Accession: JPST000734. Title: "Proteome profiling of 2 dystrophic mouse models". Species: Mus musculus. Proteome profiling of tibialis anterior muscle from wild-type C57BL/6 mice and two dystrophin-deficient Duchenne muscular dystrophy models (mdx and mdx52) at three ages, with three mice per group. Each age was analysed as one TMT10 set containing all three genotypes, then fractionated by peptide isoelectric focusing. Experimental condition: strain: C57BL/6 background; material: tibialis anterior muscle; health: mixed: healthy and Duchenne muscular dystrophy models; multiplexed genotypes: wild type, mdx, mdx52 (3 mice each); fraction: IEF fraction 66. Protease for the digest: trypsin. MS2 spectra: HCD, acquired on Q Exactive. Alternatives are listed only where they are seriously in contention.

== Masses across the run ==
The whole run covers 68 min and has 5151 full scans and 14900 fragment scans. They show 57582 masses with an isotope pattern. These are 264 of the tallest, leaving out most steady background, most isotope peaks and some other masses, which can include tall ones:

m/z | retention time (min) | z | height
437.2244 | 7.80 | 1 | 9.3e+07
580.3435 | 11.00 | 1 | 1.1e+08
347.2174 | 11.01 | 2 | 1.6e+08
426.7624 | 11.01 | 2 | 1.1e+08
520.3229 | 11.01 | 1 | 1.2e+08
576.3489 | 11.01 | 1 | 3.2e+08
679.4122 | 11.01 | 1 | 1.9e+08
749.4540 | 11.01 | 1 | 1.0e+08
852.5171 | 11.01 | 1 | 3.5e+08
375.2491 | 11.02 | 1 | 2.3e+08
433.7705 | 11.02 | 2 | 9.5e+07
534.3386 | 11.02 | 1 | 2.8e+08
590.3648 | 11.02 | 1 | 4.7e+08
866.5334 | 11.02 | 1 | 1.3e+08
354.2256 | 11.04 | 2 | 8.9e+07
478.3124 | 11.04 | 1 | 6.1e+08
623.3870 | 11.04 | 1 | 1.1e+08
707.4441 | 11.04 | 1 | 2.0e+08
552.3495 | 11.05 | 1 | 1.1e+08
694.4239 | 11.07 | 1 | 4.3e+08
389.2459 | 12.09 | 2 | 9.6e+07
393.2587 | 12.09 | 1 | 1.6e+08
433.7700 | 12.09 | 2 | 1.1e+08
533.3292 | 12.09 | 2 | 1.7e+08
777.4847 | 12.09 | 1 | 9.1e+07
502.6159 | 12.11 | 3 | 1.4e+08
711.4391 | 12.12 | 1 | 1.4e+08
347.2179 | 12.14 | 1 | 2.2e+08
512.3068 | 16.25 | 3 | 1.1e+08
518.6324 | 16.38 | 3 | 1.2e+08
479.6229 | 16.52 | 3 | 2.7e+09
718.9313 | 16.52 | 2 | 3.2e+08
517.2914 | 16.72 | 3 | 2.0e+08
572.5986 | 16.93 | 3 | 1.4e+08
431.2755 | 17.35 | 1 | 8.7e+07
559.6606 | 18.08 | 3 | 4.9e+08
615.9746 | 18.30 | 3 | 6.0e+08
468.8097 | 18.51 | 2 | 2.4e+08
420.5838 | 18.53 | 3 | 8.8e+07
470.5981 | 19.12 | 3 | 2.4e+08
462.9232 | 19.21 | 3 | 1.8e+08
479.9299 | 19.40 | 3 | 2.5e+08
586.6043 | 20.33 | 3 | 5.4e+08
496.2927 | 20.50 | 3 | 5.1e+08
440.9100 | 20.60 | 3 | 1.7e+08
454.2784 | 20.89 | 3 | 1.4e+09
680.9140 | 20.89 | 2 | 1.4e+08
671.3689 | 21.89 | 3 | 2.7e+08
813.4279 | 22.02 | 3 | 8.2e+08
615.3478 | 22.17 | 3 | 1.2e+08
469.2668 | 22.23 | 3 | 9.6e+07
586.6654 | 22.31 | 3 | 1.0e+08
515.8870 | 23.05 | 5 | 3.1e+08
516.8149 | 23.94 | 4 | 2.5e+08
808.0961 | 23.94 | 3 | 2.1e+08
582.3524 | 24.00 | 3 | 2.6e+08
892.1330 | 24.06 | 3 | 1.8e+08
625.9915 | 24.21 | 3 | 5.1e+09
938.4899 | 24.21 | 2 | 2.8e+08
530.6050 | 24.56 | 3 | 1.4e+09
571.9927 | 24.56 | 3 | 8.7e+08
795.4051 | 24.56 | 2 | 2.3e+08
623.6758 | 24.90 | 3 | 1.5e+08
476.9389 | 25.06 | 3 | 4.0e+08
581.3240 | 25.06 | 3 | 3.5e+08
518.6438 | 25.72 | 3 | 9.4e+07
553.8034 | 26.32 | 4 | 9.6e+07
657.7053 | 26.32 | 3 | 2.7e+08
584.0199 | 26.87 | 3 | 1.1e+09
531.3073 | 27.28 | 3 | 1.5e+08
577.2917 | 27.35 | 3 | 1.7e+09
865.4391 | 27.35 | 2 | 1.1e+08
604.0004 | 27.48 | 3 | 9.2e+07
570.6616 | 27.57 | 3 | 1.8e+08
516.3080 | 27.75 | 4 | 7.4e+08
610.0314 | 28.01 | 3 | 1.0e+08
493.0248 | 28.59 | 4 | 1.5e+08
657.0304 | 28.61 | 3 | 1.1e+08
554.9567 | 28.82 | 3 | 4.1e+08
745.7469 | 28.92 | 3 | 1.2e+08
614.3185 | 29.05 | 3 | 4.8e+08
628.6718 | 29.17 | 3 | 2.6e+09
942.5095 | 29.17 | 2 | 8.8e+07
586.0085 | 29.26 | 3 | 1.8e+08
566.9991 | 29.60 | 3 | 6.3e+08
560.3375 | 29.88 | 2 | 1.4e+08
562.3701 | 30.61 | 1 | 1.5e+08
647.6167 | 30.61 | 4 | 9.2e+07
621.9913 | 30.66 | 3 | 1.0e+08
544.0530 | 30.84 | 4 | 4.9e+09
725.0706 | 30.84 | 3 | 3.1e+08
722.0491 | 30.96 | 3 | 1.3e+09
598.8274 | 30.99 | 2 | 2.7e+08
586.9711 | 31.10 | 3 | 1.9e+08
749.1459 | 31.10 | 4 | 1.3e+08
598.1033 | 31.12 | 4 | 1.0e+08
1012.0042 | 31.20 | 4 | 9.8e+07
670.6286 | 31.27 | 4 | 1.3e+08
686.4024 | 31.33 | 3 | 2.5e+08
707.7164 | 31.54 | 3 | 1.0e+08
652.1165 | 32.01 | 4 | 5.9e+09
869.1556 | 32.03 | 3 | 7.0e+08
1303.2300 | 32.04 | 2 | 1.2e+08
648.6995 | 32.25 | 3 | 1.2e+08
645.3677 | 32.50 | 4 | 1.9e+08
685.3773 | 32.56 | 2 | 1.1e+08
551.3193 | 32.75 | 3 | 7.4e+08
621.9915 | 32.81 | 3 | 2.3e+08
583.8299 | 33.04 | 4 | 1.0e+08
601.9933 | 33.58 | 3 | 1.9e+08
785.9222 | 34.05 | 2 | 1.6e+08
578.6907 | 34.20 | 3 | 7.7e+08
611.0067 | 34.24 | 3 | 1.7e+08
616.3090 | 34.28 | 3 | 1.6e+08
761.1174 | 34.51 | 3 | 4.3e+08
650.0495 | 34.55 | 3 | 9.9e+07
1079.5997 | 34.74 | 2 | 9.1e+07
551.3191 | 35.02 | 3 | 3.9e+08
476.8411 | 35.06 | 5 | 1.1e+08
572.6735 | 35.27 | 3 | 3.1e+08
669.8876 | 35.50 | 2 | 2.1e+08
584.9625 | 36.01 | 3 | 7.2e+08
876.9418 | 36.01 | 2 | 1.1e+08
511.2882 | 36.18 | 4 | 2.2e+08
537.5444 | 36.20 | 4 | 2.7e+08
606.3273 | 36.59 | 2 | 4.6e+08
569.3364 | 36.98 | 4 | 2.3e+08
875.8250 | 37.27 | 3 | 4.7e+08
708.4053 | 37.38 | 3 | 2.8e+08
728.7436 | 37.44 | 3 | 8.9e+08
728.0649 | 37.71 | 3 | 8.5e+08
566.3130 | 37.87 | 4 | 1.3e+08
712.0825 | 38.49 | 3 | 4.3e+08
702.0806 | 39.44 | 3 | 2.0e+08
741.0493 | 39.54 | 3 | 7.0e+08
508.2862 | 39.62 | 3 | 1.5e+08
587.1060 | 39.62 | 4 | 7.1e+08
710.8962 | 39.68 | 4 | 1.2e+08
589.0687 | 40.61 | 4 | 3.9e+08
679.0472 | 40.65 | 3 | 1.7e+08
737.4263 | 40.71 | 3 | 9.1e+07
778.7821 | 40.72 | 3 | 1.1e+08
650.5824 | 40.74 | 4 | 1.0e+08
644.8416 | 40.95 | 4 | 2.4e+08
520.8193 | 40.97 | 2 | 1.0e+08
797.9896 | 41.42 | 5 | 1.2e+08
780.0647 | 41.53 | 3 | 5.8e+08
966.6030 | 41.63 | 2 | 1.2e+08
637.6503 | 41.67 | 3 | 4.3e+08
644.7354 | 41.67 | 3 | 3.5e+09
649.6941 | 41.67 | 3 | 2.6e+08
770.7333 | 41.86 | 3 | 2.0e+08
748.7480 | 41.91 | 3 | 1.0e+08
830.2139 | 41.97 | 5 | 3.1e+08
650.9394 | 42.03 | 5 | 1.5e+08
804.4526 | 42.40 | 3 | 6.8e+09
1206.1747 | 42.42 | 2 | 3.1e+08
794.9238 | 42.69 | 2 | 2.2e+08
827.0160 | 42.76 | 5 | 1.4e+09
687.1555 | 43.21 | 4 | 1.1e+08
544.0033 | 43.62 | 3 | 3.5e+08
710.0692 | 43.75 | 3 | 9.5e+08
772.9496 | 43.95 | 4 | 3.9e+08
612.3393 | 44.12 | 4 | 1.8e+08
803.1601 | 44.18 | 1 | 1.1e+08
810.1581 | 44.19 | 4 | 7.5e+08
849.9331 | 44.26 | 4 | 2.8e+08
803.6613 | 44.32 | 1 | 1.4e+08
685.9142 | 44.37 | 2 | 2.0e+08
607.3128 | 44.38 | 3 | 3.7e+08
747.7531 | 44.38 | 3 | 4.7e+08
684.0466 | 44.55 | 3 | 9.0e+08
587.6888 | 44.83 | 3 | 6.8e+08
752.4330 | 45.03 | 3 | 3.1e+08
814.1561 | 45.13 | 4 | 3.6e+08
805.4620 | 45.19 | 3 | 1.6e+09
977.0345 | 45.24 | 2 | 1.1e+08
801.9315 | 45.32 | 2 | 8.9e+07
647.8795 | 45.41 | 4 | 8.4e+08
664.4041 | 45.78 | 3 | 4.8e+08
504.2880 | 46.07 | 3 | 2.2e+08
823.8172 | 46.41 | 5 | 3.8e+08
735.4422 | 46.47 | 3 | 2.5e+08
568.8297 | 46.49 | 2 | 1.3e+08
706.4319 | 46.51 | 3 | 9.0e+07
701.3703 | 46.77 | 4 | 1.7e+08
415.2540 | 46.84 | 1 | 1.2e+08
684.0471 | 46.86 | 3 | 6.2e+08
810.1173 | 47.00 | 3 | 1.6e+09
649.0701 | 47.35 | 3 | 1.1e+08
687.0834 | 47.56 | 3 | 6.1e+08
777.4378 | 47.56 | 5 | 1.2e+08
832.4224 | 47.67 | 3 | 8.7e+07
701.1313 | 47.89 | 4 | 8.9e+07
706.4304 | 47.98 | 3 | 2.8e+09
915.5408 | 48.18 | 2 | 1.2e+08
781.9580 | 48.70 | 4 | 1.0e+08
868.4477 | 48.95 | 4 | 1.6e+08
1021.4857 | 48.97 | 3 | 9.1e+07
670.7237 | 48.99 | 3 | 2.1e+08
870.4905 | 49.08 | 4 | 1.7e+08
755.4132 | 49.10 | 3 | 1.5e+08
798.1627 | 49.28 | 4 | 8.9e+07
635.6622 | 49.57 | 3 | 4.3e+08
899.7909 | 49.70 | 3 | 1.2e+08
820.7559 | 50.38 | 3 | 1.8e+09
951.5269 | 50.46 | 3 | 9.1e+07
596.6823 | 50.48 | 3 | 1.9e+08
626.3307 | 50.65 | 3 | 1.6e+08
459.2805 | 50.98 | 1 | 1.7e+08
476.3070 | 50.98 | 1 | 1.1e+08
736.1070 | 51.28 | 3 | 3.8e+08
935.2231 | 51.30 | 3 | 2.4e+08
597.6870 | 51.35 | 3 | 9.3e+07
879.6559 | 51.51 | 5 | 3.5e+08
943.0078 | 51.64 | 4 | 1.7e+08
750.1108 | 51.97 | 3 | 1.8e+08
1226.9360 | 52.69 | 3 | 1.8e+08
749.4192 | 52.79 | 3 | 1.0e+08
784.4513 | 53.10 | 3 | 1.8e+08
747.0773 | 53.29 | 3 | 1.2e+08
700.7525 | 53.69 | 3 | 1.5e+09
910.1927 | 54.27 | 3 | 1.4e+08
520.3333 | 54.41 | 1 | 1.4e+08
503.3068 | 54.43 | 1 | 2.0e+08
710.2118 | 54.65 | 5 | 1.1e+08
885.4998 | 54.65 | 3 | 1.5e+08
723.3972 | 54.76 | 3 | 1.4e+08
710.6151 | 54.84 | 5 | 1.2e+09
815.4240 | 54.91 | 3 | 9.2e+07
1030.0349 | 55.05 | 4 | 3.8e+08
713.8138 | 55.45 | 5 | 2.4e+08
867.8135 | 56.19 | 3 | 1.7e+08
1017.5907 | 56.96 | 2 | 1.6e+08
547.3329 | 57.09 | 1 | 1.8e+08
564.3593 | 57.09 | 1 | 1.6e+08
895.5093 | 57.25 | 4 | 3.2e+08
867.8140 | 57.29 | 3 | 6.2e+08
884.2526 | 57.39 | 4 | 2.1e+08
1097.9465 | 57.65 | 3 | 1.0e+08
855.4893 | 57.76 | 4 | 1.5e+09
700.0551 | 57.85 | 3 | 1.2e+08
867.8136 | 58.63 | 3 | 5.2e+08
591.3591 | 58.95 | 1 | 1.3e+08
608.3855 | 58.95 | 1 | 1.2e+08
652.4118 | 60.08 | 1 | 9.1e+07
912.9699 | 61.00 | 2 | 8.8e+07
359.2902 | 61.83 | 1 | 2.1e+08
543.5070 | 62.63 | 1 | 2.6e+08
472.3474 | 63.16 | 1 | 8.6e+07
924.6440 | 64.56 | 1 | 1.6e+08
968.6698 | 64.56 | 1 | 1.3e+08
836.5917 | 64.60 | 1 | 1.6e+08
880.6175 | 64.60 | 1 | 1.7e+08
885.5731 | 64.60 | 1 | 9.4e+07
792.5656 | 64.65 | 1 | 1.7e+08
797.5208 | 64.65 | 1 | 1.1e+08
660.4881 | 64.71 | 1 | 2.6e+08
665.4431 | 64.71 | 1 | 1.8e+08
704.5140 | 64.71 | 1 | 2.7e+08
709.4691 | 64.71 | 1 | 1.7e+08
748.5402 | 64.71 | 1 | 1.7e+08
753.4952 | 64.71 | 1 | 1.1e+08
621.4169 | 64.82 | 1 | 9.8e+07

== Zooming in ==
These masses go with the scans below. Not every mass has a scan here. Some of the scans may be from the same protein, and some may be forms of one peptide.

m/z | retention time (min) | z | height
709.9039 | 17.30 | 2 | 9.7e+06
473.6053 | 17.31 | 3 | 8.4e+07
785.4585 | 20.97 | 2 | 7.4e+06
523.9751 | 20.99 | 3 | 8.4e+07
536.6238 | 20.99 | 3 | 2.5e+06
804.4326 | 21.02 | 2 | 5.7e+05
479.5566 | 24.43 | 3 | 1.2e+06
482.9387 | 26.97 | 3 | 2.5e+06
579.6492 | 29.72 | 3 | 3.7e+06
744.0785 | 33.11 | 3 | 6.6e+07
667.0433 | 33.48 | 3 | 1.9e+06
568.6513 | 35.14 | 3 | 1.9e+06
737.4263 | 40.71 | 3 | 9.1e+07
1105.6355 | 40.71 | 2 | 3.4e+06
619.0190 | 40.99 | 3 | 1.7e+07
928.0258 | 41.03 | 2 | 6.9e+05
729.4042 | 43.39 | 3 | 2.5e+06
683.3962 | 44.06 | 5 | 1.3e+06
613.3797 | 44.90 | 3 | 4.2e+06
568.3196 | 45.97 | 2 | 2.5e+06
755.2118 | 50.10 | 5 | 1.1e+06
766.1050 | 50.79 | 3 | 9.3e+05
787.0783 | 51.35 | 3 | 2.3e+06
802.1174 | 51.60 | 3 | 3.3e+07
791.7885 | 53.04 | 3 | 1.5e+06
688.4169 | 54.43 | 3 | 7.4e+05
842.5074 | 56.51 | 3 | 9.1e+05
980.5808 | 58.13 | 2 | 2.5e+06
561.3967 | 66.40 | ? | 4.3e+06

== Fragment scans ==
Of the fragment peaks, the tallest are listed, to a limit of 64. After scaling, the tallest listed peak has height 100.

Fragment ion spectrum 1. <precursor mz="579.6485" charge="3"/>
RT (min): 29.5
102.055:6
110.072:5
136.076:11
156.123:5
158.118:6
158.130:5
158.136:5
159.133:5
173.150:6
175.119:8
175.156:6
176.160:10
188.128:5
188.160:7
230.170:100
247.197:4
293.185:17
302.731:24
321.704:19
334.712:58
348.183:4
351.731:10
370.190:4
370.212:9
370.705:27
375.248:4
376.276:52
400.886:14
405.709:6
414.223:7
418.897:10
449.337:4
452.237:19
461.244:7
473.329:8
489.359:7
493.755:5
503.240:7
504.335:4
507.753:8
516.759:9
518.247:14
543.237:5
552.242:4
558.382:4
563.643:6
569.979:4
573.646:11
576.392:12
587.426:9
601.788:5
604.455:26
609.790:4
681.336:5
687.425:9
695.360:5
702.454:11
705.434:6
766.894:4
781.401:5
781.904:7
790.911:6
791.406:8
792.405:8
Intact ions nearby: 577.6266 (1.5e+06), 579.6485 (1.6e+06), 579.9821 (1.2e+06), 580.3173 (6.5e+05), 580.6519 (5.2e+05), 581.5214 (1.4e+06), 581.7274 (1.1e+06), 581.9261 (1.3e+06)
Marked peaks: none made
Interpretation: no reliable match

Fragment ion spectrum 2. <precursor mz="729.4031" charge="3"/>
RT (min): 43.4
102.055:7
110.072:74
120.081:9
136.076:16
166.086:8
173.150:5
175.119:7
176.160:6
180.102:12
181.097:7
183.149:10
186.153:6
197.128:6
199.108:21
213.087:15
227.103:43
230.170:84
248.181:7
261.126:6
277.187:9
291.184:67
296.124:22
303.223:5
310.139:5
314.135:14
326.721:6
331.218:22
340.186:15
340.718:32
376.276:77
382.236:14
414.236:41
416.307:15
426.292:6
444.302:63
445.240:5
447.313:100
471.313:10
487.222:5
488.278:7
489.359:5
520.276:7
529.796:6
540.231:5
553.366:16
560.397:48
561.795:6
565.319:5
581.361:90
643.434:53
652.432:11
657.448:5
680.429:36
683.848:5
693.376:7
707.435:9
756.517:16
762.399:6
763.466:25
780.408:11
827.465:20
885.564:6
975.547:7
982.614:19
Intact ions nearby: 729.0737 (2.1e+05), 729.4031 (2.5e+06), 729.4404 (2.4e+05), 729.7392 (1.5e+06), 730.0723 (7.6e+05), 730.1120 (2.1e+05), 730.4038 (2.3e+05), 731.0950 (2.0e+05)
Marked peaks: Imm-E = 102.06, Imm-H = 110.07, int(TP-18) = 181.10, int(TP) = 199.11, int(PD) = 213.09, int(PE) = 227.10, whole tag = 230.17, int(IM[Oxidation]) = 261.13, b3^2 = 291.18, int(PDT-18) = 296.12, a1 = 303.22, int(PDT) = 314.14, b1 = 331.22, int(PEI) = 340.19, b4^2 = 340.72, y1 = 376.28, b5^2 = 414.24, a2 = 416.31, b2-18 = 426.29, b2 = 444.30, y2 = 447.31, int(PEIM[Oxidation]) = 487.22, b7^2 = 520.28, int(PDTPE) = 540.23, a3 = 553.37, y3 = 560.40, b8-18^2 = 561.80, b3 = 581.36, y4-64 = 643.43, a4 = 652.43, b4 = 680.43, b10^2 = 683.85, y4 = 707.44, y5-64 = 756.52, b5-64 = 763.47, b5 = 827.47, y6-64 = 885.56, b7-64 = 975.55, y7-64 = 982.61
Interpretation: [TMT6plex]-TIHVM[Oxidation]PDTPEIM[Oxidation]LAK[TMT6plex]
Match confidence: firm
Other possibilities: none close
From: Nebulin (Neb, A0A571BF58)

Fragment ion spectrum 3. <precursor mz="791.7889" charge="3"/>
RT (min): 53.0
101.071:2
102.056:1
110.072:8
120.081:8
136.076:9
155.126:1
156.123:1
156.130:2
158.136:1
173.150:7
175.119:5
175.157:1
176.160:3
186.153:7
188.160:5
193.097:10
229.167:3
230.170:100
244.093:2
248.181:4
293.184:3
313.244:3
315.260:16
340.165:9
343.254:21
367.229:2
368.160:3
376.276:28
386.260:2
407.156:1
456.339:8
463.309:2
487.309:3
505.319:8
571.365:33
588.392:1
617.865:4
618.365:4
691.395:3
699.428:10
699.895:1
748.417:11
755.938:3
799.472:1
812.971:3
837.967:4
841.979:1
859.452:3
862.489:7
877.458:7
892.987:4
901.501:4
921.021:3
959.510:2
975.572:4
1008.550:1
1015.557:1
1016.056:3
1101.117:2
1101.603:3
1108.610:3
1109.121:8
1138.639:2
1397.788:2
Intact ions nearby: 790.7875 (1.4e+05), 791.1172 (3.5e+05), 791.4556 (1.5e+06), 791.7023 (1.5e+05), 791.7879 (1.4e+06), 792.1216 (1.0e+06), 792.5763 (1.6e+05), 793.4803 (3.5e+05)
Marked peaks: Imm-Q = 101.07, Imm-E = 102.06, Imm-Y = 136.08, whole tag = 230.17, int(DQ) = 244.09, a1 = 315.26, b1 = 343.25, y1 = 376.28, int(DQY) = 407.16, b2 = 456.34, y2-18 = 487.31, y2 = 505.32, b3 = 571.37, y6^2 = 617.87, y6^2 iso1 = 618.37, y3 = 691.40, b4 = 699.43, y4 = 748.42, y8^2 = 755.94, b9^2 = 812.97, y5-18 = 859.45, b5 = 862.49, y5 = 877.46, y10-17^2 = 892.99, y10^2 = 901.50, b6 = 975.57, y12^2 = 1015.56, y12^2 iso1 = 1016.06, b7 = 1138.64, y7 = 1397.79
Interpretation: [TMT6plex]-ILDQYLYK[TMT6plex]EGWEK[TMT6plex] isolated at M+1
Match confidence: firm
Other possibilities: none close
From: Nebulin (Neb, A0A571BF58)

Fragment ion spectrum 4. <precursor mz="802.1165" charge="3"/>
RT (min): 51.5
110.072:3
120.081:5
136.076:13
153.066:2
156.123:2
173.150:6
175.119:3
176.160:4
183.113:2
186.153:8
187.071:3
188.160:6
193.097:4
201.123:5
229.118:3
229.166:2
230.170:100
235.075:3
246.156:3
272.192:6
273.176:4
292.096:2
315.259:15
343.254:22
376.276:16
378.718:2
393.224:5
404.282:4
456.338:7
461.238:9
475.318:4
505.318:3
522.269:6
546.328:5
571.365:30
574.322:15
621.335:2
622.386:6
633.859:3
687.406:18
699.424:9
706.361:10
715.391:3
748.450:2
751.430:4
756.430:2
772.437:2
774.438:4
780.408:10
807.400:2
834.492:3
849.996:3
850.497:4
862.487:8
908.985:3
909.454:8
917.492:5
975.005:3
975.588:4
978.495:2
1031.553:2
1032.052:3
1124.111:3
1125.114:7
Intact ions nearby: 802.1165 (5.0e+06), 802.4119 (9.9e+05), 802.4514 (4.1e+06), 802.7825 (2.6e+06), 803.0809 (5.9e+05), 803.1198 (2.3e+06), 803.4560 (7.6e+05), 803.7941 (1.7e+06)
Marked peaks: Imm-Y = 136.08, whole tag = 230.17, a1 = 315.26, b1 = 343.25, y1 = 376.28, b2 = 456.34, y2 = 505.32, b3 = 571.37, y6^2 = 633.86, b4 = 699.42, y3-17 = 706.36, y7^2 = 715.39, b8^2 = 748.45, y4 = 780.41, a5 = 834.49, b5 = 862.49, y10-17^2 = 908.99, y5 = 909.45, y10^2 = 917.49, y11^2 = 975.01, y12^2 = 1031.55, y12^2 iso1 = 1032.05
Interpretation: [TMT6plex]-ILDQYLYK[TMT6plex]EGW[Dioxidation]EK[TMT6plex]
Match confidence: good
Other possibilities: none close
From: Nebulin (Neb, A0A571BF58)

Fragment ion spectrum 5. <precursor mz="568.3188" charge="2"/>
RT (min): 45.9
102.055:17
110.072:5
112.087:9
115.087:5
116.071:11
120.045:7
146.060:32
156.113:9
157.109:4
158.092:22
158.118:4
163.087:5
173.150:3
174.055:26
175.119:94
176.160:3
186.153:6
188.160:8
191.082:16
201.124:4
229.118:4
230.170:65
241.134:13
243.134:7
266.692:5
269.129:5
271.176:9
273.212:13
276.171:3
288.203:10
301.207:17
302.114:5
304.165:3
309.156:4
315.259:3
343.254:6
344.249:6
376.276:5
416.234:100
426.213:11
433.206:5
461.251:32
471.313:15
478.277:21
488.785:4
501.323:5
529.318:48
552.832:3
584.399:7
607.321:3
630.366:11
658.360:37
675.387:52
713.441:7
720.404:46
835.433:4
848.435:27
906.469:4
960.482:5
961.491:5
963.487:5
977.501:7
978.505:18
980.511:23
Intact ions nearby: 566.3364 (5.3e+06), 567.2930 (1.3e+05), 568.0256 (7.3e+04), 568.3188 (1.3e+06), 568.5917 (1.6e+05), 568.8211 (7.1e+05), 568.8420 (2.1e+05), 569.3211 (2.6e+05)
Marked peaks: Imm-E = 102.06, Imm-R-17 = 112.09, y1-18 = 157.11, y1-17 = 158.09, y1 = 175.12, int(DL-28) = 201.12, int(DL) = 229.12, whole tag = 230.17, int(LE) = 243.13, y2-17 = 271.18, a1 = 273.21, y2 = 288.20, b1 = 301.21, y4^2 = 304.17, b2 = 416.23, int(LEW[Trp->Kynurenin]) = 433.21, y3-17 = 461.25, y3 = 478.28, a3 = 501.32, b3 = 529.32, y4 = 607.32, a4 = 630.37, b4 = 658.36, y5 = 720.40, y6 = 835.43, b5 = 848.44
Interpretation: [TMT6plex]-ADLEW[Trp->Kynurenin]LR
Match confidence: good
Other possibilities: none close
From: Nebulin (Neb, A0A571BF58)

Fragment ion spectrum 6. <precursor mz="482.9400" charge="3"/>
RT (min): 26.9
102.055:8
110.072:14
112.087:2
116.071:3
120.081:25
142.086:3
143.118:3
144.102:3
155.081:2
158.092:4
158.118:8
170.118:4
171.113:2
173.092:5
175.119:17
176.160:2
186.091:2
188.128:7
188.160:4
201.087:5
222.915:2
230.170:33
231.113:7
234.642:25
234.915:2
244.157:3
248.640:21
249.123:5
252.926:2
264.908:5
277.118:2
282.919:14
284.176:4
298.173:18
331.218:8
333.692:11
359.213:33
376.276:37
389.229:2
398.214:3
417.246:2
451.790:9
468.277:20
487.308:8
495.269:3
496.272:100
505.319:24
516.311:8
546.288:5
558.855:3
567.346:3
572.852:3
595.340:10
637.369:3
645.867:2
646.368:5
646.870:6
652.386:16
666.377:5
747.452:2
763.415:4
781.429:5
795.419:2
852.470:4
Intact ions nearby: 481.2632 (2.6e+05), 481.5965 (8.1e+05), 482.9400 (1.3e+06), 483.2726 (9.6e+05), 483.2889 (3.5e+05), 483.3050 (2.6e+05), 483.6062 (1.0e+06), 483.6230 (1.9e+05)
Marked peaks: Imm-E = 102.06, Imm-H = 110.07, Imm-F = 120.08, int(VA-28) = 143.12, int(VA) = 171.11, int(AE-28) = 173.09, int(AE) = 201.09, whole tag = 230.17, y2-18^2 = 244.16, b2^2 = 248.64, int(EF-28) = 249.12, int(EF) = 277.12, b3^2 = 298.17, a1 = 331.22, b4^2 = 333.69, b1 = 359.21, y1 = 376.28, b5^2 = 398.21, a2 = 468.28, y2-18 = 487.31, b2 = 496.27, y2 = 505.32, a3 = 567.35, b3 = 595.34, y3 = 652.39, b4 = 666.38, y4-18 = 763.42, y4 = 781.43, b5 = 795.42, y5 = 852.47
Interpretation: [TMT6plex]-EHVAEFEK[TMT6plex]
Match confidence: firm
Other possibilities: none close
From: GRIP and coiled-coil domain-containing protein 2 (Gcc2, Q8CHG3)

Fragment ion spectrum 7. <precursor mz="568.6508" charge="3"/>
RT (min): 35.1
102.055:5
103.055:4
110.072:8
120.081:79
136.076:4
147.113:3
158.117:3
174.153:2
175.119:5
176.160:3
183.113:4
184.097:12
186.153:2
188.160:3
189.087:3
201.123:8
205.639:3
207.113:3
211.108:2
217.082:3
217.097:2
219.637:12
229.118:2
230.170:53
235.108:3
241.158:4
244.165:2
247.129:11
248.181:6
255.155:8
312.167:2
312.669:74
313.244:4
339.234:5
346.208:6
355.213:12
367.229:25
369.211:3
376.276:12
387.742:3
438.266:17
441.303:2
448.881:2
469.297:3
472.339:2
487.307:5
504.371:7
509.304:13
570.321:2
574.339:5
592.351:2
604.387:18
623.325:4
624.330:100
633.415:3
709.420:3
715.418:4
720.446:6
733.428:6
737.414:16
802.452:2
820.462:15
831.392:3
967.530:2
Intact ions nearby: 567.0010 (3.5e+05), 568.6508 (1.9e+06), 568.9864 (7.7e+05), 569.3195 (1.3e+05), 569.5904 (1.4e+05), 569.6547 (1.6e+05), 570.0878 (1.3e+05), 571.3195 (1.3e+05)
Marked peaks: Imm-E = 102.06, Imm-H = 110.07, Imm-F = 120.08, int(SE-28) = 189.09, int(DI-28) = 201.12, int(FS-28) = 207.11, int(SE) = 217.08, int(FS-18) = 217.10, b2^2 = 219.64, int(DI) = 229.12, whole tag = 230.17, int(FS) = 235.11, b3^2 = 255.16, b4^2 = 312.67, a1 = 339.23, b1 = 367.23, b5^2 = 369.21, y1 = 376.28, b2 = 438.27, b3 = 509.30, y2 = 604.39, b4 = 624.33, a5 = 709.42, y3-18 = 715.42, y3 = 733.43, b5 = 737.41, y4-18 = 802.45, y4 = 820.46, y5 = 967.53
Interpretation: [TMT6plex]-HAADIFSEK[Succinyl]K[TMT6plex]
Match confidence: good
Other possibilities: none close
From: Nebulin (Neb, A0A571BF58)

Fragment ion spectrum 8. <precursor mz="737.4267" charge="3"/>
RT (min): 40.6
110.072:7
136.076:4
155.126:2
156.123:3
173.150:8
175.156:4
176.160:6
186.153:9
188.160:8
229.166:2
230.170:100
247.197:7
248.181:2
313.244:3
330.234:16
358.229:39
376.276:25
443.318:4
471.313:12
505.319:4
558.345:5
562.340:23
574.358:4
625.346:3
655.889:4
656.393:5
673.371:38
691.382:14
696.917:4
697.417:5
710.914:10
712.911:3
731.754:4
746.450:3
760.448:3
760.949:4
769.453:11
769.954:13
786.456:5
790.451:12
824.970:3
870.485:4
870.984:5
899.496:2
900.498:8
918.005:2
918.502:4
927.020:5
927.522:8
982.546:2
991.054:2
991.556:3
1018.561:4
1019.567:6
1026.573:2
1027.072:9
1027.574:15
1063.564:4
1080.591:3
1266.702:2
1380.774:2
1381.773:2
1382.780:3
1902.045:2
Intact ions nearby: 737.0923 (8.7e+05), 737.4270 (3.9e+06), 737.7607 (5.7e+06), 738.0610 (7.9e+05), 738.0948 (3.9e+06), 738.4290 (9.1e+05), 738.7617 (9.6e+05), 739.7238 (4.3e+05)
Marked peaks: Imm-Y = 136.08, whole tag = 230.17, a1 = 330.23, b1 = 358.23, y1 = 376.28, a2 = 443.32, b2 = 471.31, y2 = 505.32, b3 = 558.35, y3 = 562.34, y6^2 = 574.36, y7^2 = 655.89, y7^2 iso1 = 656.39, b4 = 673.37, y4 = 691.38, b8^2 = 710.91, y8^2 = 712.91, prec-17^3 = 731.75, b9^2 = 760.45, b9^2 iso1 = 760.95, y9^2 = 769.45, y9^2 iso1 = 769.95, b5 = 786.46, y5 = 790.45, b10^2 = 824.97, y11^2 = 870.49, y11^2 iso1 = 870.98, b6 = 900.50, b12^2 = 918.01, b12^2 iso1 = 918.50, y12^2 = 927.02, y12^2 iso1 = 927.52, b7 = 1063.56
Interpretation: [TMT6plex]-QLSDLNYK[TMT6plex]VEGEK[TMT6plex]
Match confidence: firm
Other possibilities: none close
From: Nebulin (Neb, A0A571BF58)

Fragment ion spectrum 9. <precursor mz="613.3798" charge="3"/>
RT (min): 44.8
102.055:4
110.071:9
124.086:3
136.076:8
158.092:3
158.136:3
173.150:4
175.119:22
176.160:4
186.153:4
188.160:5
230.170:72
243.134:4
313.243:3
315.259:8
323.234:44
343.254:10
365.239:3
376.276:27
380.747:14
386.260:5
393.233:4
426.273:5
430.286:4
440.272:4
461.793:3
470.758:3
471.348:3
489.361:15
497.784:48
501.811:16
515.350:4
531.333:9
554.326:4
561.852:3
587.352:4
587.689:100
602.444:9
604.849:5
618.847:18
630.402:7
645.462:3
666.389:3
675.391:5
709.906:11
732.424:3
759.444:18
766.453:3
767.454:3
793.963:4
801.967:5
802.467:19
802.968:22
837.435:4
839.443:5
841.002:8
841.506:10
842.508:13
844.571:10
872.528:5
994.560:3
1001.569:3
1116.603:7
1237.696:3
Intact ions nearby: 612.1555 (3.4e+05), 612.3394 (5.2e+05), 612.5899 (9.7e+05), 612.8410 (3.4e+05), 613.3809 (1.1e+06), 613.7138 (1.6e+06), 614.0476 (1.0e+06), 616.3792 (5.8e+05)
Marked peaks: Imm-E = 102.06, Imm-Y = 136.08, whole tag = 230.17, a1 = 365.24, y1 = 376.28, b1 = 393.23, b3^2 = 440.27, y2-18 = 471.35, y2 = 489.36, b4^2 = 497.78, b5^2 = 554.33, y3 = 602.44, b6^2 = 618.85, b7-18^2 = 666.39, b7^2 = 675.39, y5 = 844.57, b4 = 994.56
Interpretation: [TMT6plex]-YK[TMT6plex]EDLQ[Deamidated]ILK[TMT6plex]
Match confidence: firm
Other possibilities: none close
From: Nebulin (Neb, A0A571BF58)

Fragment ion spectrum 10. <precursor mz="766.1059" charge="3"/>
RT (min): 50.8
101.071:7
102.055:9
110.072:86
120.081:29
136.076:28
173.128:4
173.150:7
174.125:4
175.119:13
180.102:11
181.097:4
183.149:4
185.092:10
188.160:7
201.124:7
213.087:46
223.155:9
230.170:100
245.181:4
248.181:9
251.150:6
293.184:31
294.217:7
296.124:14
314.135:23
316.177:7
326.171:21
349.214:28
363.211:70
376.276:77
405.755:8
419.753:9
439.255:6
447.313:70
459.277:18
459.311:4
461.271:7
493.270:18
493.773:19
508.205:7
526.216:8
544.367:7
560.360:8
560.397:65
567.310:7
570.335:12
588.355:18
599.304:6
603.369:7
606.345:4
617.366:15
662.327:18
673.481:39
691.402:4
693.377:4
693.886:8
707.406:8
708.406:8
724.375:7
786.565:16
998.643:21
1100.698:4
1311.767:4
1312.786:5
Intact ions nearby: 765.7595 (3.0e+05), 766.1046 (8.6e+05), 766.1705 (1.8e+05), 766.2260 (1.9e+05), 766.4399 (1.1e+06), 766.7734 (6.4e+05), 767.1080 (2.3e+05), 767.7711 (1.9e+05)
Marked peaks: none made
Interpretation: no peptide assigned

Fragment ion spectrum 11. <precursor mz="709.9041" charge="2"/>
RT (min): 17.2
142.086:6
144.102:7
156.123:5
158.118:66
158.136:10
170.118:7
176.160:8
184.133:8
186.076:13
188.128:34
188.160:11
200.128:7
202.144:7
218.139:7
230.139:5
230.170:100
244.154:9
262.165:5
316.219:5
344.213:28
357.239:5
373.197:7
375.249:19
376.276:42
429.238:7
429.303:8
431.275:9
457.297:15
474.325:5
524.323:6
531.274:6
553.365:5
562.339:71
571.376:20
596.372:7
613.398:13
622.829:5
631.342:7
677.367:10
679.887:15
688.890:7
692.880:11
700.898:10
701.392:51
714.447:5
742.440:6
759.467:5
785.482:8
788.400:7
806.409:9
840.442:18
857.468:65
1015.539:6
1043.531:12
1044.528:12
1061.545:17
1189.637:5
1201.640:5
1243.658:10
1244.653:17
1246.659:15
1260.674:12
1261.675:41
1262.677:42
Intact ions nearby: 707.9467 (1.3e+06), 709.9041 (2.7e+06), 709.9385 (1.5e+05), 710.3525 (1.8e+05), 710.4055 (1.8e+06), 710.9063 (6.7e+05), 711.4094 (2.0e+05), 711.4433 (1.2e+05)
Marked peaks: whole tag = 230.17, a1 = 316.22, b1 = 344.21, y1 = 376.28, b5^2 = 429.24, a2 = 429.30, b2 = 457.30, y3 = 562.34, b3-17 = 596.37, b3 = 613.40, y4 = 677.37, prec-18^2 = 700.90, prec-17^2 = 701.39, a4 = 714.45, b4 = 742.44, y5-18 = 788.40, y5 = 806.41, b5-17 = 840.44, b5 = 857.47, a7 = 1015.54, b7 = 1043.53, b7 iso1 = 1044.53
Interpretation: [TMT6plex]-NLREDGEK[TMT6plex]
Match confidence: firm
Other possibilities: none close
From: Guanine nucleotide-binding protein G(i) subunit alpha-3 (Gnai3, Q9DC51) (or a close relative)

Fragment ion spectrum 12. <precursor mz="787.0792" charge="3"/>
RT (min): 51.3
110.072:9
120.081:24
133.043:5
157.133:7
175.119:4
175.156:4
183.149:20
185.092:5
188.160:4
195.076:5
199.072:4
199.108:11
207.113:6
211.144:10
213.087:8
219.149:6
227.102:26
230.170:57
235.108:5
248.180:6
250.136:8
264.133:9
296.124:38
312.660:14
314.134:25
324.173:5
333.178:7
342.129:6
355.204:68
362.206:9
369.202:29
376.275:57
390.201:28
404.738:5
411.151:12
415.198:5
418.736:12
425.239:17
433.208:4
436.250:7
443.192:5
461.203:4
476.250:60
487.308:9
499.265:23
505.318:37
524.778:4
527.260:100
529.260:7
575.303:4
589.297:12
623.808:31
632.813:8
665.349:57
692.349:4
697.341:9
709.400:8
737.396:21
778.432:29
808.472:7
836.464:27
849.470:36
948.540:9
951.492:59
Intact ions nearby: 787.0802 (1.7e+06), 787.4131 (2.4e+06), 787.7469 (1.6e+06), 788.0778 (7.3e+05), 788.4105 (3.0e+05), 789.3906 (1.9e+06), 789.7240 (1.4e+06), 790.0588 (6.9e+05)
Marked peaks: Imm-H = 110.07, Imm-F = 120.08, Imm-C(cam) = 133.04, int(PL-28) = 183.15, int(DP-28) = 185.09, int(PE-28) = 199.11, int(SF-28) = 207.11, int(PL) = 211.14, int(DP) = 213.09, int(PE) = 227.10, whole tag = 230.17, int(SF) = 235.11, b2^2 = 264.13, int(PES-18) = 296.12, b3^2 = 312.66, int(PES) = 314.13, y3-18^2 = 324.17, y3^2 = 333.18, int(DPE) = 342.13, a1 = 362.21, b4^2 = 369.20, y1 = 376.28, b1 = 390.20, b5^2 = 418.74, y5^2 = 425.24, int(PESF) = 461.20, b6^2 = 476.25, y2-18 = 487.31, a2 = 499.27, y2 = 505.32, b7^2 = 524.78, b2 = 527.26, b8^2 = 589.30, b9-18^2 = 623.81, b9^2 = 632.81, y3 = 665.35, b10-18^2 = 697.34, a4 = 709.40, b4 = 737.40, y4 = 778.43, a5 = 808.47, b5 = 836.46, y5 = 849.47, y6 = 948.54, b6 = 951.49
Interpretation: [TMT6plex]-C[Carbamidomethyl]HPLVDPESFVALC[Carbamidomethyl]EK[TMT6plex]
Match confidence: firm
Other possibilities: none close
From: von Willebrand factor (Vwf, Q8CIZ8)

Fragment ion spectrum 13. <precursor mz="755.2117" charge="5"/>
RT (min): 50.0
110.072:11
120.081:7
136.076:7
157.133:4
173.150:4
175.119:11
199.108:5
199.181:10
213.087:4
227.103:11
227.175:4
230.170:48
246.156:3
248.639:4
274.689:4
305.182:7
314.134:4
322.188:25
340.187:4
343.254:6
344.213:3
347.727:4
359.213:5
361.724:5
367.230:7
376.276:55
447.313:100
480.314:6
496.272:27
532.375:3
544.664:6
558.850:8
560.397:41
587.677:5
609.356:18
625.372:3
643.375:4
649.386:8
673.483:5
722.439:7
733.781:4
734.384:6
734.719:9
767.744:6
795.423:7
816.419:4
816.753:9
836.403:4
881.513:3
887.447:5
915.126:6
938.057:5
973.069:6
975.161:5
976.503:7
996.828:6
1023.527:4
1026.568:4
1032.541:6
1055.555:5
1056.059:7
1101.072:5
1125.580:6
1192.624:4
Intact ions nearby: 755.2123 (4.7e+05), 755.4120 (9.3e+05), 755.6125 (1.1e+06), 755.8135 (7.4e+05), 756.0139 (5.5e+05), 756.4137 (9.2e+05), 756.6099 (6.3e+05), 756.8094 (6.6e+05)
Marked peaks: Imm-H = 110.07, Imm-Y = 136.08, int(TP) = 199.11, int(IL-28) = 199.18, int(PD) = 213.09, int(PE) = 227.10, int(IL) = 227.18, whole tag = 230.17, int(PDT) = 314.13, int(PEI) = 340.19, b1 = 367.23, y1 = 376.28, y2 = 447.31, b2 = 480.31, y3 = 560.40, b3-18 = 625.37, b3 = 643.38, y4 = 673.48, b15^3 = 734.38, b15^3 iso1 = 734.72, b17^3 = 816.42, b17^3 iso1 = 816.75, b14^2 = 1032.54, b15^2 = 1101.07
Interpretation: [TMT6plex]-HLYTEAW[Trp->Kynurenin]DADK[TMT6plex]ASIHVM[Oxidation]PDTPEILLAK[TMT6plex]
Match confidence: speculative
Other possibilities: none close
From: Nebulin (Neb, A0A571BF58), if the peptide is right

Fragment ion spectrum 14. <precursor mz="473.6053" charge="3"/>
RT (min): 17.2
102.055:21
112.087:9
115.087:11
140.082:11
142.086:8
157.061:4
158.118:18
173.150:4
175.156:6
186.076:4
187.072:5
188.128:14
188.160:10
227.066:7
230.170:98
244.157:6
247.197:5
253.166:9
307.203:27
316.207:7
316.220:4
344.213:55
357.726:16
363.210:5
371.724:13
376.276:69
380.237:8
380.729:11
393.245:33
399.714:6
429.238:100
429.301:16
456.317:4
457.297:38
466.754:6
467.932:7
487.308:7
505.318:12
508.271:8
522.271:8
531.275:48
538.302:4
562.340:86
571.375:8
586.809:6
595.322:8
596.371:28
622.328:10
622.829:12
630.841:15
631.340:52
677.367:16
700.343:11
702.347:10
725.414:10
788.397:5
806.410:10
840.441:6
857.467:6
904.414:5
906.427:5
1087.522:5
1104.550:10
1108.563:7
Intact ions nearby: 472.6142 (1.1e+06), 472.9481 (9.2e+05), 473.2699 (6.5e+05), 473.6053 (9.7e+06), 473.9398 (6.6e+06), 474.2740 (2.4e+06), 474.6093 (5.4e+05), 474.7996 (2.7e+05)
Same neutral mass as scan 11, in a different charge state and at about the same time. Shared peaks include scan 11's b1, b2, b5, b5^2, y1, y3, y4 and y5.
Marked peaks: Imm-E = 102.06, Imm-R-17 = 112.09, int(GE) = 187.07, whole tag = 230.17, y2-18^2 = 244.16, y2^2 = 253.17, b3^2 = 307.20, a1 = 316.22, b1 = 344.21, b4-17^2 = 363.21, b4^2 = 371.72, y1 = 376.28, b5^2 = 429.24, a2 = 429.30, b2 = 457.30, prec-17^3 = 467.93, y2-18 = 487.31, y2 = 505.32, b7^2 = 522.27, y7^2 = 538.30, y3 = 562.34, b3-17 = 596.37, y4 = 677.37, b4-17 = 725.41, y5-18 = 788.40, y5 = 806.41, b5-17 = 840.44, b5 = 857.47
Interpretation: [TMT6plex]-NLREDGEK[TMT6plex]
Match confidence: firm
Other possibilities: none close
From: Guanine nucleotide-binding protein G(i) subunit alpha-3 (Gnai3, Q9DC51) (or a close relative)

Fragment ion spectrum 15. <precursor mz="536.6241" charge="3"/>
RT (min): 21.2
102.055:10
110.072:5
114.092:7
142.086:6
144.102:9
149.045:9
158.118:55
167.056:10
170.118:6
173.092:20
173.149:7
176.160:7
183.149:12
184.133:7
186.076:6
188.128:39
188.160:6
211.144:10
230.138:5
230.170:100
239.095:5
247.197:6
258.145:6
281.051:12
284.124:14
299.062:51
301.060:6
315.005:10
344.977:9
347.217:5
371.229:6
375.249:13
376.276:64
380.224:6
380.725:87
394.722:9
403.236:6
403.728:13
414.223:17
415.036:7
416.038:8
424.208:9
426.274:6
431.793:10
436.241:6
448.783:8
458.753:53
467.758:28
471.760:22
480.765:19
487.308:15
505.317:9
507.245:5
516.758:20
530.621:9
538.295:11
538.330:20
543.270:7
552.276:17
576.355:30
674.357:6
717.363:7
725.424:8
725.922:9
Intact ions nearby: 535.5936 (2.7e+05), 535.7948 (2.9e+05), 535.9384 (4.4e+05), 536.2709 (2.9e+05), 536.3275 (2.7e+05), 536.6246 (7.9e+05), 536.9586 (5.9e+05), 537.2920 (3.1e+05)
Marked peaks: Imm-E = 102.06, whole tag = 230.17, y1 = 376.28, y2-18 = 487.31, y2 = 505.32, b4^2 = 516.76, prec-18^3 = 530.62, b5-18^2 = 543.27, b5^2 = 552.28, y3 = 576.36, y4-17 = 674.36
Interpretation: [TMT6plex]-YK[TMT6plex]EDAEK[TMT6plex], carrying a calcium ion in place of two protons (+37.947 Da) at an undetermined site
Match confidence: good
Other possibilities: none close
From: Nebulin (Neb, A0A571BF58)

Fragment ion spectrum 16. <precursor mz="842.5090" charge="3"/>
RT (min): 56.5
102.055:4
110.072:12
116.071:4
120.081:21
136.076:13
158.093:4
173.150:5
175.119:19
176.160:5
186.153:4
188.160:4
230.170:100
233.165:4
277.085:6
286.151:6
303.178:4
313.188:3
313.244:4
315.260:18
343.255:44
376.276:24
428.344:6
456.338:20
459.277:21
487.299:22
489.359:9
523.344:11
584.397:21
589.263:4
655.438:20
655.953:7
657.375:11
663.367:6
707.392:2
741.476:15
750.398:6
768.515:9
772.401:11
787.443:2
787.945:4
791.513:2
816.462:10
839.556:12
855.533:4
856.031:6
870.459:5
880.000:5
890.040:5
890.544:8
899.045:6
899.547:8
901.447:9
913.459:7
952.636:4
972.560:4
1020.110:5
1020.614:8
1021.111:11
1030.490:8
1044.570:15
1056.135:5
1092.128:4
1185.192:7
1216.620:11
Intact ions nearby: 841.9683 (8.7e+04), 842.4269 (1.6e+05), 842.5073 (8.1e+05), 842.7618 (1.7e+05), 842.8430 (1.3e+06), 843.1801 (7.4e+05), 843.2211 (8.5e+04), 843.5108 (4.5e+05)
Marked peaks: Imm-E = 102.06, y1-17 = 158.09, y1 = 175.12, whole tag = 230.17, y2-17 = 286.15, y2 = 303.18, int(IQA) = 313.19, a1 = 315.26, b1 = 343.26, a2 = 428.34, b2 = 456.34, y4 = 487.30, b3 = 584.40, b4 = 655.44, b10^2 = 741.48, b5 = 768.52, y12^2 = 787.44, y12^2 iso1 = 787.95, y7 = 816.46, b6 = 839.56, b12^2 = 855.53, b12^2 iso1 = 856.03, b13-18^2 = 890.04, b13-18^2 iso1 = 890.54, b13^2 = 899.05, b13^2 iso1 = 899.55, b7 = 952.64, b15^2 = 1020.11, b15^2 iso1 = 1020.61, b15^2 iso2 = 1021.11, y9 = 1044.57, y18^2 = 1092.13, y11 = 1216.62
Interpretation: [TMT6plex]-LIQALALK[TMT6plex]GDVESIEAIQR
Match confidence: firm
Other possibilities: none close
From: Leucine-rich PPR motif-containing protein, mitochondrial (Lrpprc, Q6PB66)

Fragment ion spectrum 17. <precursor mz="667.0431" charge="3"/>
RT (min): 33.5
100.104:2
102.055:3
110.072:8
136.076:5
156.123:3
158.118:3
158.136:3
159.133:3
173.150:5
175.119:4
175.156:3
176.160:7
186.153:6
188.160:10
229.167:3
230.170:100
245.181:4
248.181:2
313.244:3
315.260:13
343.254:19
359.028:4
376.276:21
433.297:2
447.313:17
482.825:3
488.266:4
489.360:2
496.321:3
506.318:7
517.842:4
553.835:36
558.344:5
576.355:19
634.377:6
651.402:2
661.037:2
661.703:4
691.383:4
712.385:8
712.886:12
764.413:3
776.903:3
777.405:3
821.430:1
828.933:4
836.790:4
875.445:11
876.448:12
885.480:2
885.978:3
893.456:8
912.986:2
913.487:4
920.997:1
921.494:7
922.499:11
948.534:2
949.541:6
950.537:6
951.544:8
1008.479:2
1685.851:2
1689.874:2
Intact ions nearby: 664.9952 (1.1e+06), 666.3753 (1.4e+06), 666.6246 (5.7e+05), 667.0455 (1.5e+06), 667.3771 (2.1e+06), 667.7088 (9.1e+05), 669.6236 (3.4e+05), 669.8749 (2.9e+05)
Marked peaks: Imm-E = 102.06, Imm-Y = 136.08, whole tag = 230.17, a1 = 315.26, b1 = 343.25, y1 = 376.28, y2 = 447.31, b4^2 = 496.32, b2 = 506.32, b5^2 = 553.84, y3-18 = 558.34, y3 = 576.36, b3 = 634.38, prec-18^3 = 661.04, y4 = 691.38, b7^2 = 712.39, b7^2 iso1 = 712.89, int(YQK[TMT6plex]D) = 764.41, b8^2 = 776.90, b8^2 iso1 = 777.41, y9^2 = 828.93, y5-18 = 875.45, y5-18 iso1 = 876.45, y5 = 893.46, y6 = 1008.48
Interpretation: [TMT6plex]-LYQK[TMT6plex]DW[Oxidation]DEAK[TMT6plex]
Match confidence: good
Other possibilities: none close
From: Nebulin (Neb, A0A571BF58)

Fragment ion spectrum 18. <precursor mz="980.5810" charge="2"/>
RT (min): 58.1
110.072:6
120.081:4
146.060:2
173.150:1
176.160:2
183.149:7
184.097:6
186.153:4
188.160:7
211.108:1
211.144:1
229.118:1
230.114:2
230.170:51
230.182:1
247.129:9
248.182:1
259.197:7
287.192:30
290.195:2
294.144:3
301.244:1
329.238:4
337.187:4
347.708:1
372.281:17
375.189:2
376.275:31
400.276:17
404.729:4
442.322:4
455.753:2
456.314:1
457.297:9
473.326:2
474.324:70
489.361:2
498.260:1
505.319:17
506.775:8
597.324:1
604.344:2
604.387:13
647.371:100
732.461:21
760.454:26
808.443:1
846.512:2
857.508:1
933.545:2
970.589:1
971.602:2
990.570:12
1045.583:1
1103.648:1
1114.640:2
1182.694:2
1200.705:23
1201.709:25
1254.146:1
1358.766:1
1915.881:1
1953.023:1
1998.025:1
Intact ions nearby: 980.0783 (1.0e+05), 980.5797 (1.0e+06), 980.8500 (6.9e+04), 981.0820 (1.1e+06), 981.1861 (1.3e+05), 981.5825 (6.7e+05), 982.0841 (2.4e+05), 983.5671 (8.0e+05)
Marked peaks: int(IP-28) = 183.15, int(EV-18) = 211.11, int(IP) = 211.14, int(EV) = 229.12, whole tag = 230.17, a1 = 259.20, b1 = 287.19, a2 = 372.28, y1 = 376.28, b2 = 400.28, b3 = 457.30, y2 = 505.32, int(PIGSLE) = 597.32, y3 = 604.39, b4 = 647.37, a5 = 732.46, b5 = 760.45, y5 = 846.51, b6 = 857.51, y6 = 933.55, b7 = 970.59, y7 = 990.57, y8 = 1103.65, b9 = 1114.64, y9-18 = 1182.69, y9 = 1200.71, y9 iso1 = 1201.71
Interpretation: [TMT6plex]-GIGW[Trp->Kynurenin]IPIGSLEVEK[TMT6plex]
Match confidence: good
Other possibilities: none close
From: Nebulin (Neb, A0A571BF58)

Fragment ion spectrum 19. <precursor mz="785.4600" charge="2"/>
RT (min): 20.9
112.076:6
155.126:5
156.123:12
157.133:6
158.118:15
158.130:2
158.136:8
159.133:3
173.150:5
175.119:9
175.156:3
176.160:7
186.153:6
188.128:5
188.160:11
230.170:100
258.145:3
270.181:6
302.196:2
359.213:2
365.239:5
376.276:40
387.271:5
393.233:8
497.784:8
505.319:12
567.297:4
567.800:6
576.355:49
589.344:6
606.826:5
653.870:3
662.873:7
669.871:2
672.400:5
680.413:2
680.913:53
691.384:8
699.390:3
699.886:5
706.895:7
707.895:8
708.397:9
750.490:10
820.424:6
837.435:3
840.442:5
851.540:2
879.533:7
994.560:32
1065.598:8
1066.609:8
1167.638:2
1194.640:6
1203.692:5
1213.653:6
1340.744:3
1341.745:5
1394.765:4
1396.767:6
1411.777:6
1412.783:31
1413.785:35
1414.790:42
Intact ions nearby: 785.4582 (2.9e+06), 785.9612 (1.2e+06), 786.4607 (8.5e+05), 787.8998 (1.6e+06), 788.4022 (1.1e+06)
Compared with scan 15, this peptide measures about 37.95 Da lighter. Recurring here: scan 15's y1, y2 and y3. Shifted by that mass, divided by the ion's charge: scan 15's b4^2 to 497.78.
Marked peaks: whole tag = 230.17, a1 = 365.24, y1 = 376.28, b1 = 393.23, b4^2 = 497.78, y2 = 505.32, y3 = 576.36, y6^2 = 589.34, y4 = 691.38, b2 = 750.49, y5 = 820.42, a3 = 851.54, b3 = 879.53, b4 = 994.56, b5 = 1065.60, b5 iso1 = 1066.61, b6 = 1194.64
Interpretation: [TMT6plex]-YK[TMT6plex]EDAEK[TMT6plex]
Match confidence: firm
Other possibilities: none close
From: Nebulin (Neb, A0A571BF58)

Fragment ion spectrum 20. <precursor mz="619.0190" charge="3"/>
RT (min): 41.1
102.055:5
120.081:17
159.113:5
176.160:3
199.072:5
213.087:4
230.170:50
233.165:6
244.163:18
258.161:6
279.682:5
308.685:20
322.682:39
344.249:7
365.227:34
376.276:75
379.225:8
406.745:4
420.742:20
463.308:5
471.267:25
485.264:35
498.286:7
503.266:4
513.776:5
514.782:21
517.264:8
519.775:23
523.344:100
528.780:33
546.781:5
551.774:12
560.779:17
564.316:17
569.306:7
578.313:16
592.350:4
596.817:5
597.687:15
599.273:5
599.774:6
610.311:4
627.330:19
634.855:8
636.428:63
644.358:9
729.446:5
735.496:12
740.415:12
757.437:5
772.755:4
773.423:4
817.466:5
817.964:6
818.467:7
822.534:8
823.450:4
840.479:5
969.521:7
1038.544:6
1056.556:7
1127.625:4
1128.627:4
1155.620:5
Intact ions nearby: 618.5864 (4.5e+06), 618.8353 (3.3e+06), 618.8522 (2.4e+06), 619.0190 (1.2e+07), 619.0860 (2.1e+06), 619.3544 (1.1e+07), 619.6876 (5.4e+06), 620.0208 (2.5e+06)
Marked peaks: Imm-E = 102.06, Imm-F = 120.08, whole tag = 230.17, b2^2 = 258.16, b3^2 = 322.68, y1 = 376.28, b4^2 = 379.23, b2-17 = 498.29, b6^2 = 517.26, y2 = 523.34, b7-18^2 = 551.77, b7^2 = 560.78, prec-64^3 = 597.69, b8^2 = 610.31, b3-17 = 627.33, y3 = 636.43, b3 = 644.36, a4 = 729.45, y4 = 735.50, b4-17 = 740.42, b4 = 757.44, y5 = 822.53, b5-64 = 840.48, b6-64 = 969.52, b7-64 = 1056.56, b8-64 = 1155.62
Interpretation: [TMT6plex]-REEIM[Oxidation]ESVLFK[TMT6plex]
Match confidence: firm
Other possibilities: none close
From: Ataxin-2 (Atxn2, O70305)

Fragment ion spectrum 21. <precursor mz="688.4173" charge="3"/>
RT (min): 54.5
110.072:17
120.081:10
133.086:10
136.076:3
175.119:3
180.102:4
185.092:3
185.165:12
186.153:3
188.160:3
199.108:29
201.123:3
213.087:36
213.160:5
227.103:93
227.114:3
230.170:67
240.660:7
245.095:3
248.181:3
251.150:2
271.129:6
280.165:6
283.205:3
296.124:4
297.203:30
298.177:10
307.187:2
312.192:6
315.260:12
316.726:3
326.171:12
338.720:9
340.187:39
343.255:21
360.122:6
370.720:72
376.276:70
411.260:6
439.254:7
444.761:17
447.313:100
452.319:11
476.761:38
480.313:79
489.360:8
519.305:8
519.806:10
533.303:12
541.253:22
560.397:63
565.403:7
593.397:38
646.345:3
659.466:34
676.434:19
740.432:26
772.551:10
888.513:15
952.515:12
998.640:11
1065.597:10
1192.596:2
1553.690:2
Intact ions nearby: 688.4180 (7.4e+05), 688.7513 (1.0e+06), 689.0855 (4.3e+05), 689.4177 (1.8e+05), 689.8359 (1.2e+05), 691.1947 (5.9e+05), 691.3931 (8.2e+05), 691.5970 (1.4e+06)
Marked peaks: Imm-H = 110.07, int(PD-28) = 185.09, int(IV-28) = 185.17, int(PE-28) = 199.11, int(PD) = 213.09, int(IV) = 213.16, int(PE) = 227.10, whole tag = 230.17, b2^2 = 240.66, int(M[Oxidation]P) = 245.10, int(HI) = 251.15, b3^2 = 297.20, a1 = 315.26, int(PDI) = 326.17, int(IPE) = 340.19, b1 = 343.26, int(M[Oxidation]PD) = 360.12, b4^2 = 370.72, y1 = 376.28, int(PEIV) = 439.25, y2 = 447.31, a2 = 452.32, b6^2 = 476.76, b2 = 480.31, b7^2 = 533.30, y3 = 560.40, a3 = 565.40, b3 = 593.40, b9^2 = 646.35, y4 = 659.47, b4-64 = 676.43, b4 = 740.43, y5 = 772.55, b6-64 = 888.51, b6 = 952.52, y7 = 998.64, b7 = 1065.60
Interpretation: [TMT6plex]-IHIM[Oxidation]PDIPEIVLAK[TMT6plex]
Match confidence: firm
Other possibilities: none close
From: Nebulin (Neb, A0A571BF58)

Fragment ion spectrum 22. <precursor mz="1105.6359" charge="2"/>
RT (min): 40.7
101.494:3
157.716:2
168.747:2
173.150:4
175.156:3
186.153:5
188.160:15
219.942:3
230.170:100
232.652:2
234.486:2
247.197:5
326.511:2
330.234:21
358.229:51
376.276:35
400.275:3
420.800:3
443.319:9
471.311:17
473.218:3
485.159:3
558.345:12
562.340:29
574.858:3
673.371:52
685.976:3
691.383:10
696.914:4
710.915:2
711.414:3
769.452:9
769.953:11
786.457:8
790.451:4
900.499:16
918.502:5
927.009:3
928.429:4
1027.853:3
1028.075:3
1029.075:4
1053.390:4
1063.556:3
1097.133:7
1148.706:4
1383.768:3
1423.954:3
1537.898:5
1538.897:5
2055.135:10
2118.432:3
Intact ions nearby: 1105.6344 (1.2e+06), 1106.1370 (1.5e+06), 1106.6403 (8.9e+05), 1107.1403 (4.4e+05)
The same neutral mass as scan 8, in a different charge state and at about the same time. The peaks in common include scan 8's b6, b7, b8^2, y1, y3, y4, y5 and y9^2.
Marked peaks: whole tag = 230.17, a1 = 330.23, b1 = 358.23, y1 = 376.28, a2 = 443.32, b2 = 471.31, b3 = 558.35, y3 = 562.34, b4 = 673.37, y4 = 691.38, b8^2 = 710.92, b8^2 iso1 = 711.41, y9^2 = 769.45, y9^2 iso1 = 769.95, b5 = 786.46, y5 = 790.45, b6 = 900.50, y12-17^2 = 918.50, b7 = 1063.56, y9 = 1537.90, y9 iso1 = 1538.90
Interpretation: [TMT6plex]-QLSDLNYK[TMT6plex]VEGEK[TMT6plex]
Match confidence: firm
Other possibilities: none close
From: Nebulin (Neb, A0A571BF58)

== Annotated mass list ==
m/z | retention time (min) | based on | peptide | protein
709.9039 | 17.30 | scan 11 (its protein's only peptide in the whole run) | [TMT6plex]-NLREDGEK[TMT6plex] | Gnai3 (or a close relative) (rests on one peptide)
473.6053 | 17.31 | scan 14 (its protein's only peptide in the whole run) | [TMT6plex]-NLREDGEK[TMT6plex] | Gnai3 (or a close relative) (rests on one peptide)
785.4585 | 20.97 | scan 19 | [TMT6plex]-YK[TMT6plex]EDAEK[TMT6plex] | Neb
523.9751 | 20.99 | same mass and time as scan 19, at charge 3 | [TMT6plex]-YK[TMT6plex]EDAEK[TMT6plex] | Neb
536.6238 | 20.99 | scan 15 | [TMT6plex]-YK[TMT6plex]EDAEK[TMT6plex] and a calcium ion in place of two protons (+37.947 Da), position not fixed by the fragments | Neb
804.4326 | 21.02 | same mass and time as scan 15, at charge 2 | [TMT6plex]-YK[TMT6plex]EDAEK[TMT6plex] with a calcium ion in place of two protons (+37.947 Da) (unlocalised) | Neb
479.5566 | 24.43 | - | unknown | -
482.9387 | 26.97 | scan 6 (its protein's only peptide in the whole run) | [TMT6plex]-EHVAEFEK[TMT6plex] | Gcc2 (rests on one peptide)
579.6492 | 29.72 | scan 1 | unknown | -
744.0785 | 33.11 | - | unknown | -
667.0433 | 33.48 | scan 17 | [TMT6plex]-LYQK[TMT6plex]DW[Oxidation]DEAK[TMT6plex] | Neb
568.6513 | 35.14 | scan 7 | [TMT6plex]-HAADIFSEK[Succinyl]K[TMT6plex] | Neb
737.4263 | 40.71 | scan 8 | [TMT6plex]-QLSDLNYK[TMT6plex]VEGEK[TMT6plex] | Neb
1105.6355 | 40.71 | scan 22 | [TMT6plex]-QLSDLNYK[TMT6plex]VEGEK[TMT6plex] | Neb
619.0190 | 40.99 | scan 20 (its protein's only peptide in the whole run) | [TMT6plex]-REEIM[Oxidation]ESVLFK[TMT6plex] | Atxn2 (rests on one peptide)
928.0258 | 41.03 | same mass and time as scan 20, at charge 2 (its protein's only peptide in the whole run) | [TMT6plex]-REEIM[Oxidation]ESVLFK[TMT6plex] | Atxn2 (rests on one peptide)
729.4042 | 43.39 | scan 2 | [TMT6plex]-TIHVM[Oxidation]PDTPEIM[Oxidation]LAK[TMT6plex] | Neb
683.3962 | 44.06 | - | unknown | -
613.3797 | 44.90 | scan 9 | [TMT6plex]-YK[TMT6plex]EDLQ[Deamidated]ILK[TMT6plex] | Neb
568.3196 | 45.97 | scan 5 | [TMT6plex]-ADLEW[Trp->Kynurenin]LR | Neb
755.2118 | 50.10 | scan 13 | [TMT6plex]-HLYTEAW[Trp->Kynurenin]DADK[TMT6plex]ASIHVM[Oxidation]PDTPEILLAK[TMT6plex] (only a guess) | Neb, if the peptide is right
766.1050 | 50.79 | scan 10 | unknown | -
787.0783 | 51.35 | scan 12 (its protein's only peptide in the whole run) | [TMT6plex]-C[Carbamidomethyl]HPLVDPESFVALC[Carbamidomethyl]EK[TMT6plex] | Vwf (rests on one peptide)
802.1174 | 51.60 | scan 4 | [TMT6plex]-ILDQYLYK[TMT6plex]EGW[Dioxidation]EK[TMT6plex] | Neb
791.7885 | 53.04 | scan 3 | [TMT6plex]-ILDQYLYK[TMT6plex]EGWEK[TMT6plex] isolated at M+1 | Neb
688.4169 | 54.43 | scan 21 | [TMT6plex]-IHIM[Oxidation]PDIPEIVLAK[TMT6plex] | Neb
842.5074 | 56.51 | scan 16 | [TMT6plex]-LIQALALK[TMT6plex]GDVESIEAIQR | Lrpprc
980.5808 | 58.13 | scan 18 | [TMT6plex]-GIGW[Trp->Kynurenin]IPIGSLEVEK[TMT6plex] | Neb
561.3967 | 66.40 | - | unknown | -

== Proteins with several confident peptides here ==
- Scans 2, 3, 4, 5, 7, 8, 9, 15, 17, 18, 19, 21 and 22: 10 peptides of Nebulin (Neb, A0A571BF58). These scans cover residues 1441-1454, 1494-1506, 1999-2012, 3700-3714, 3867-3873, 4210-4219, 4861-4870, 4932-4944, 5815-5823 and 6843-6849 of its 7523 residues. Scan 13 may belong here too.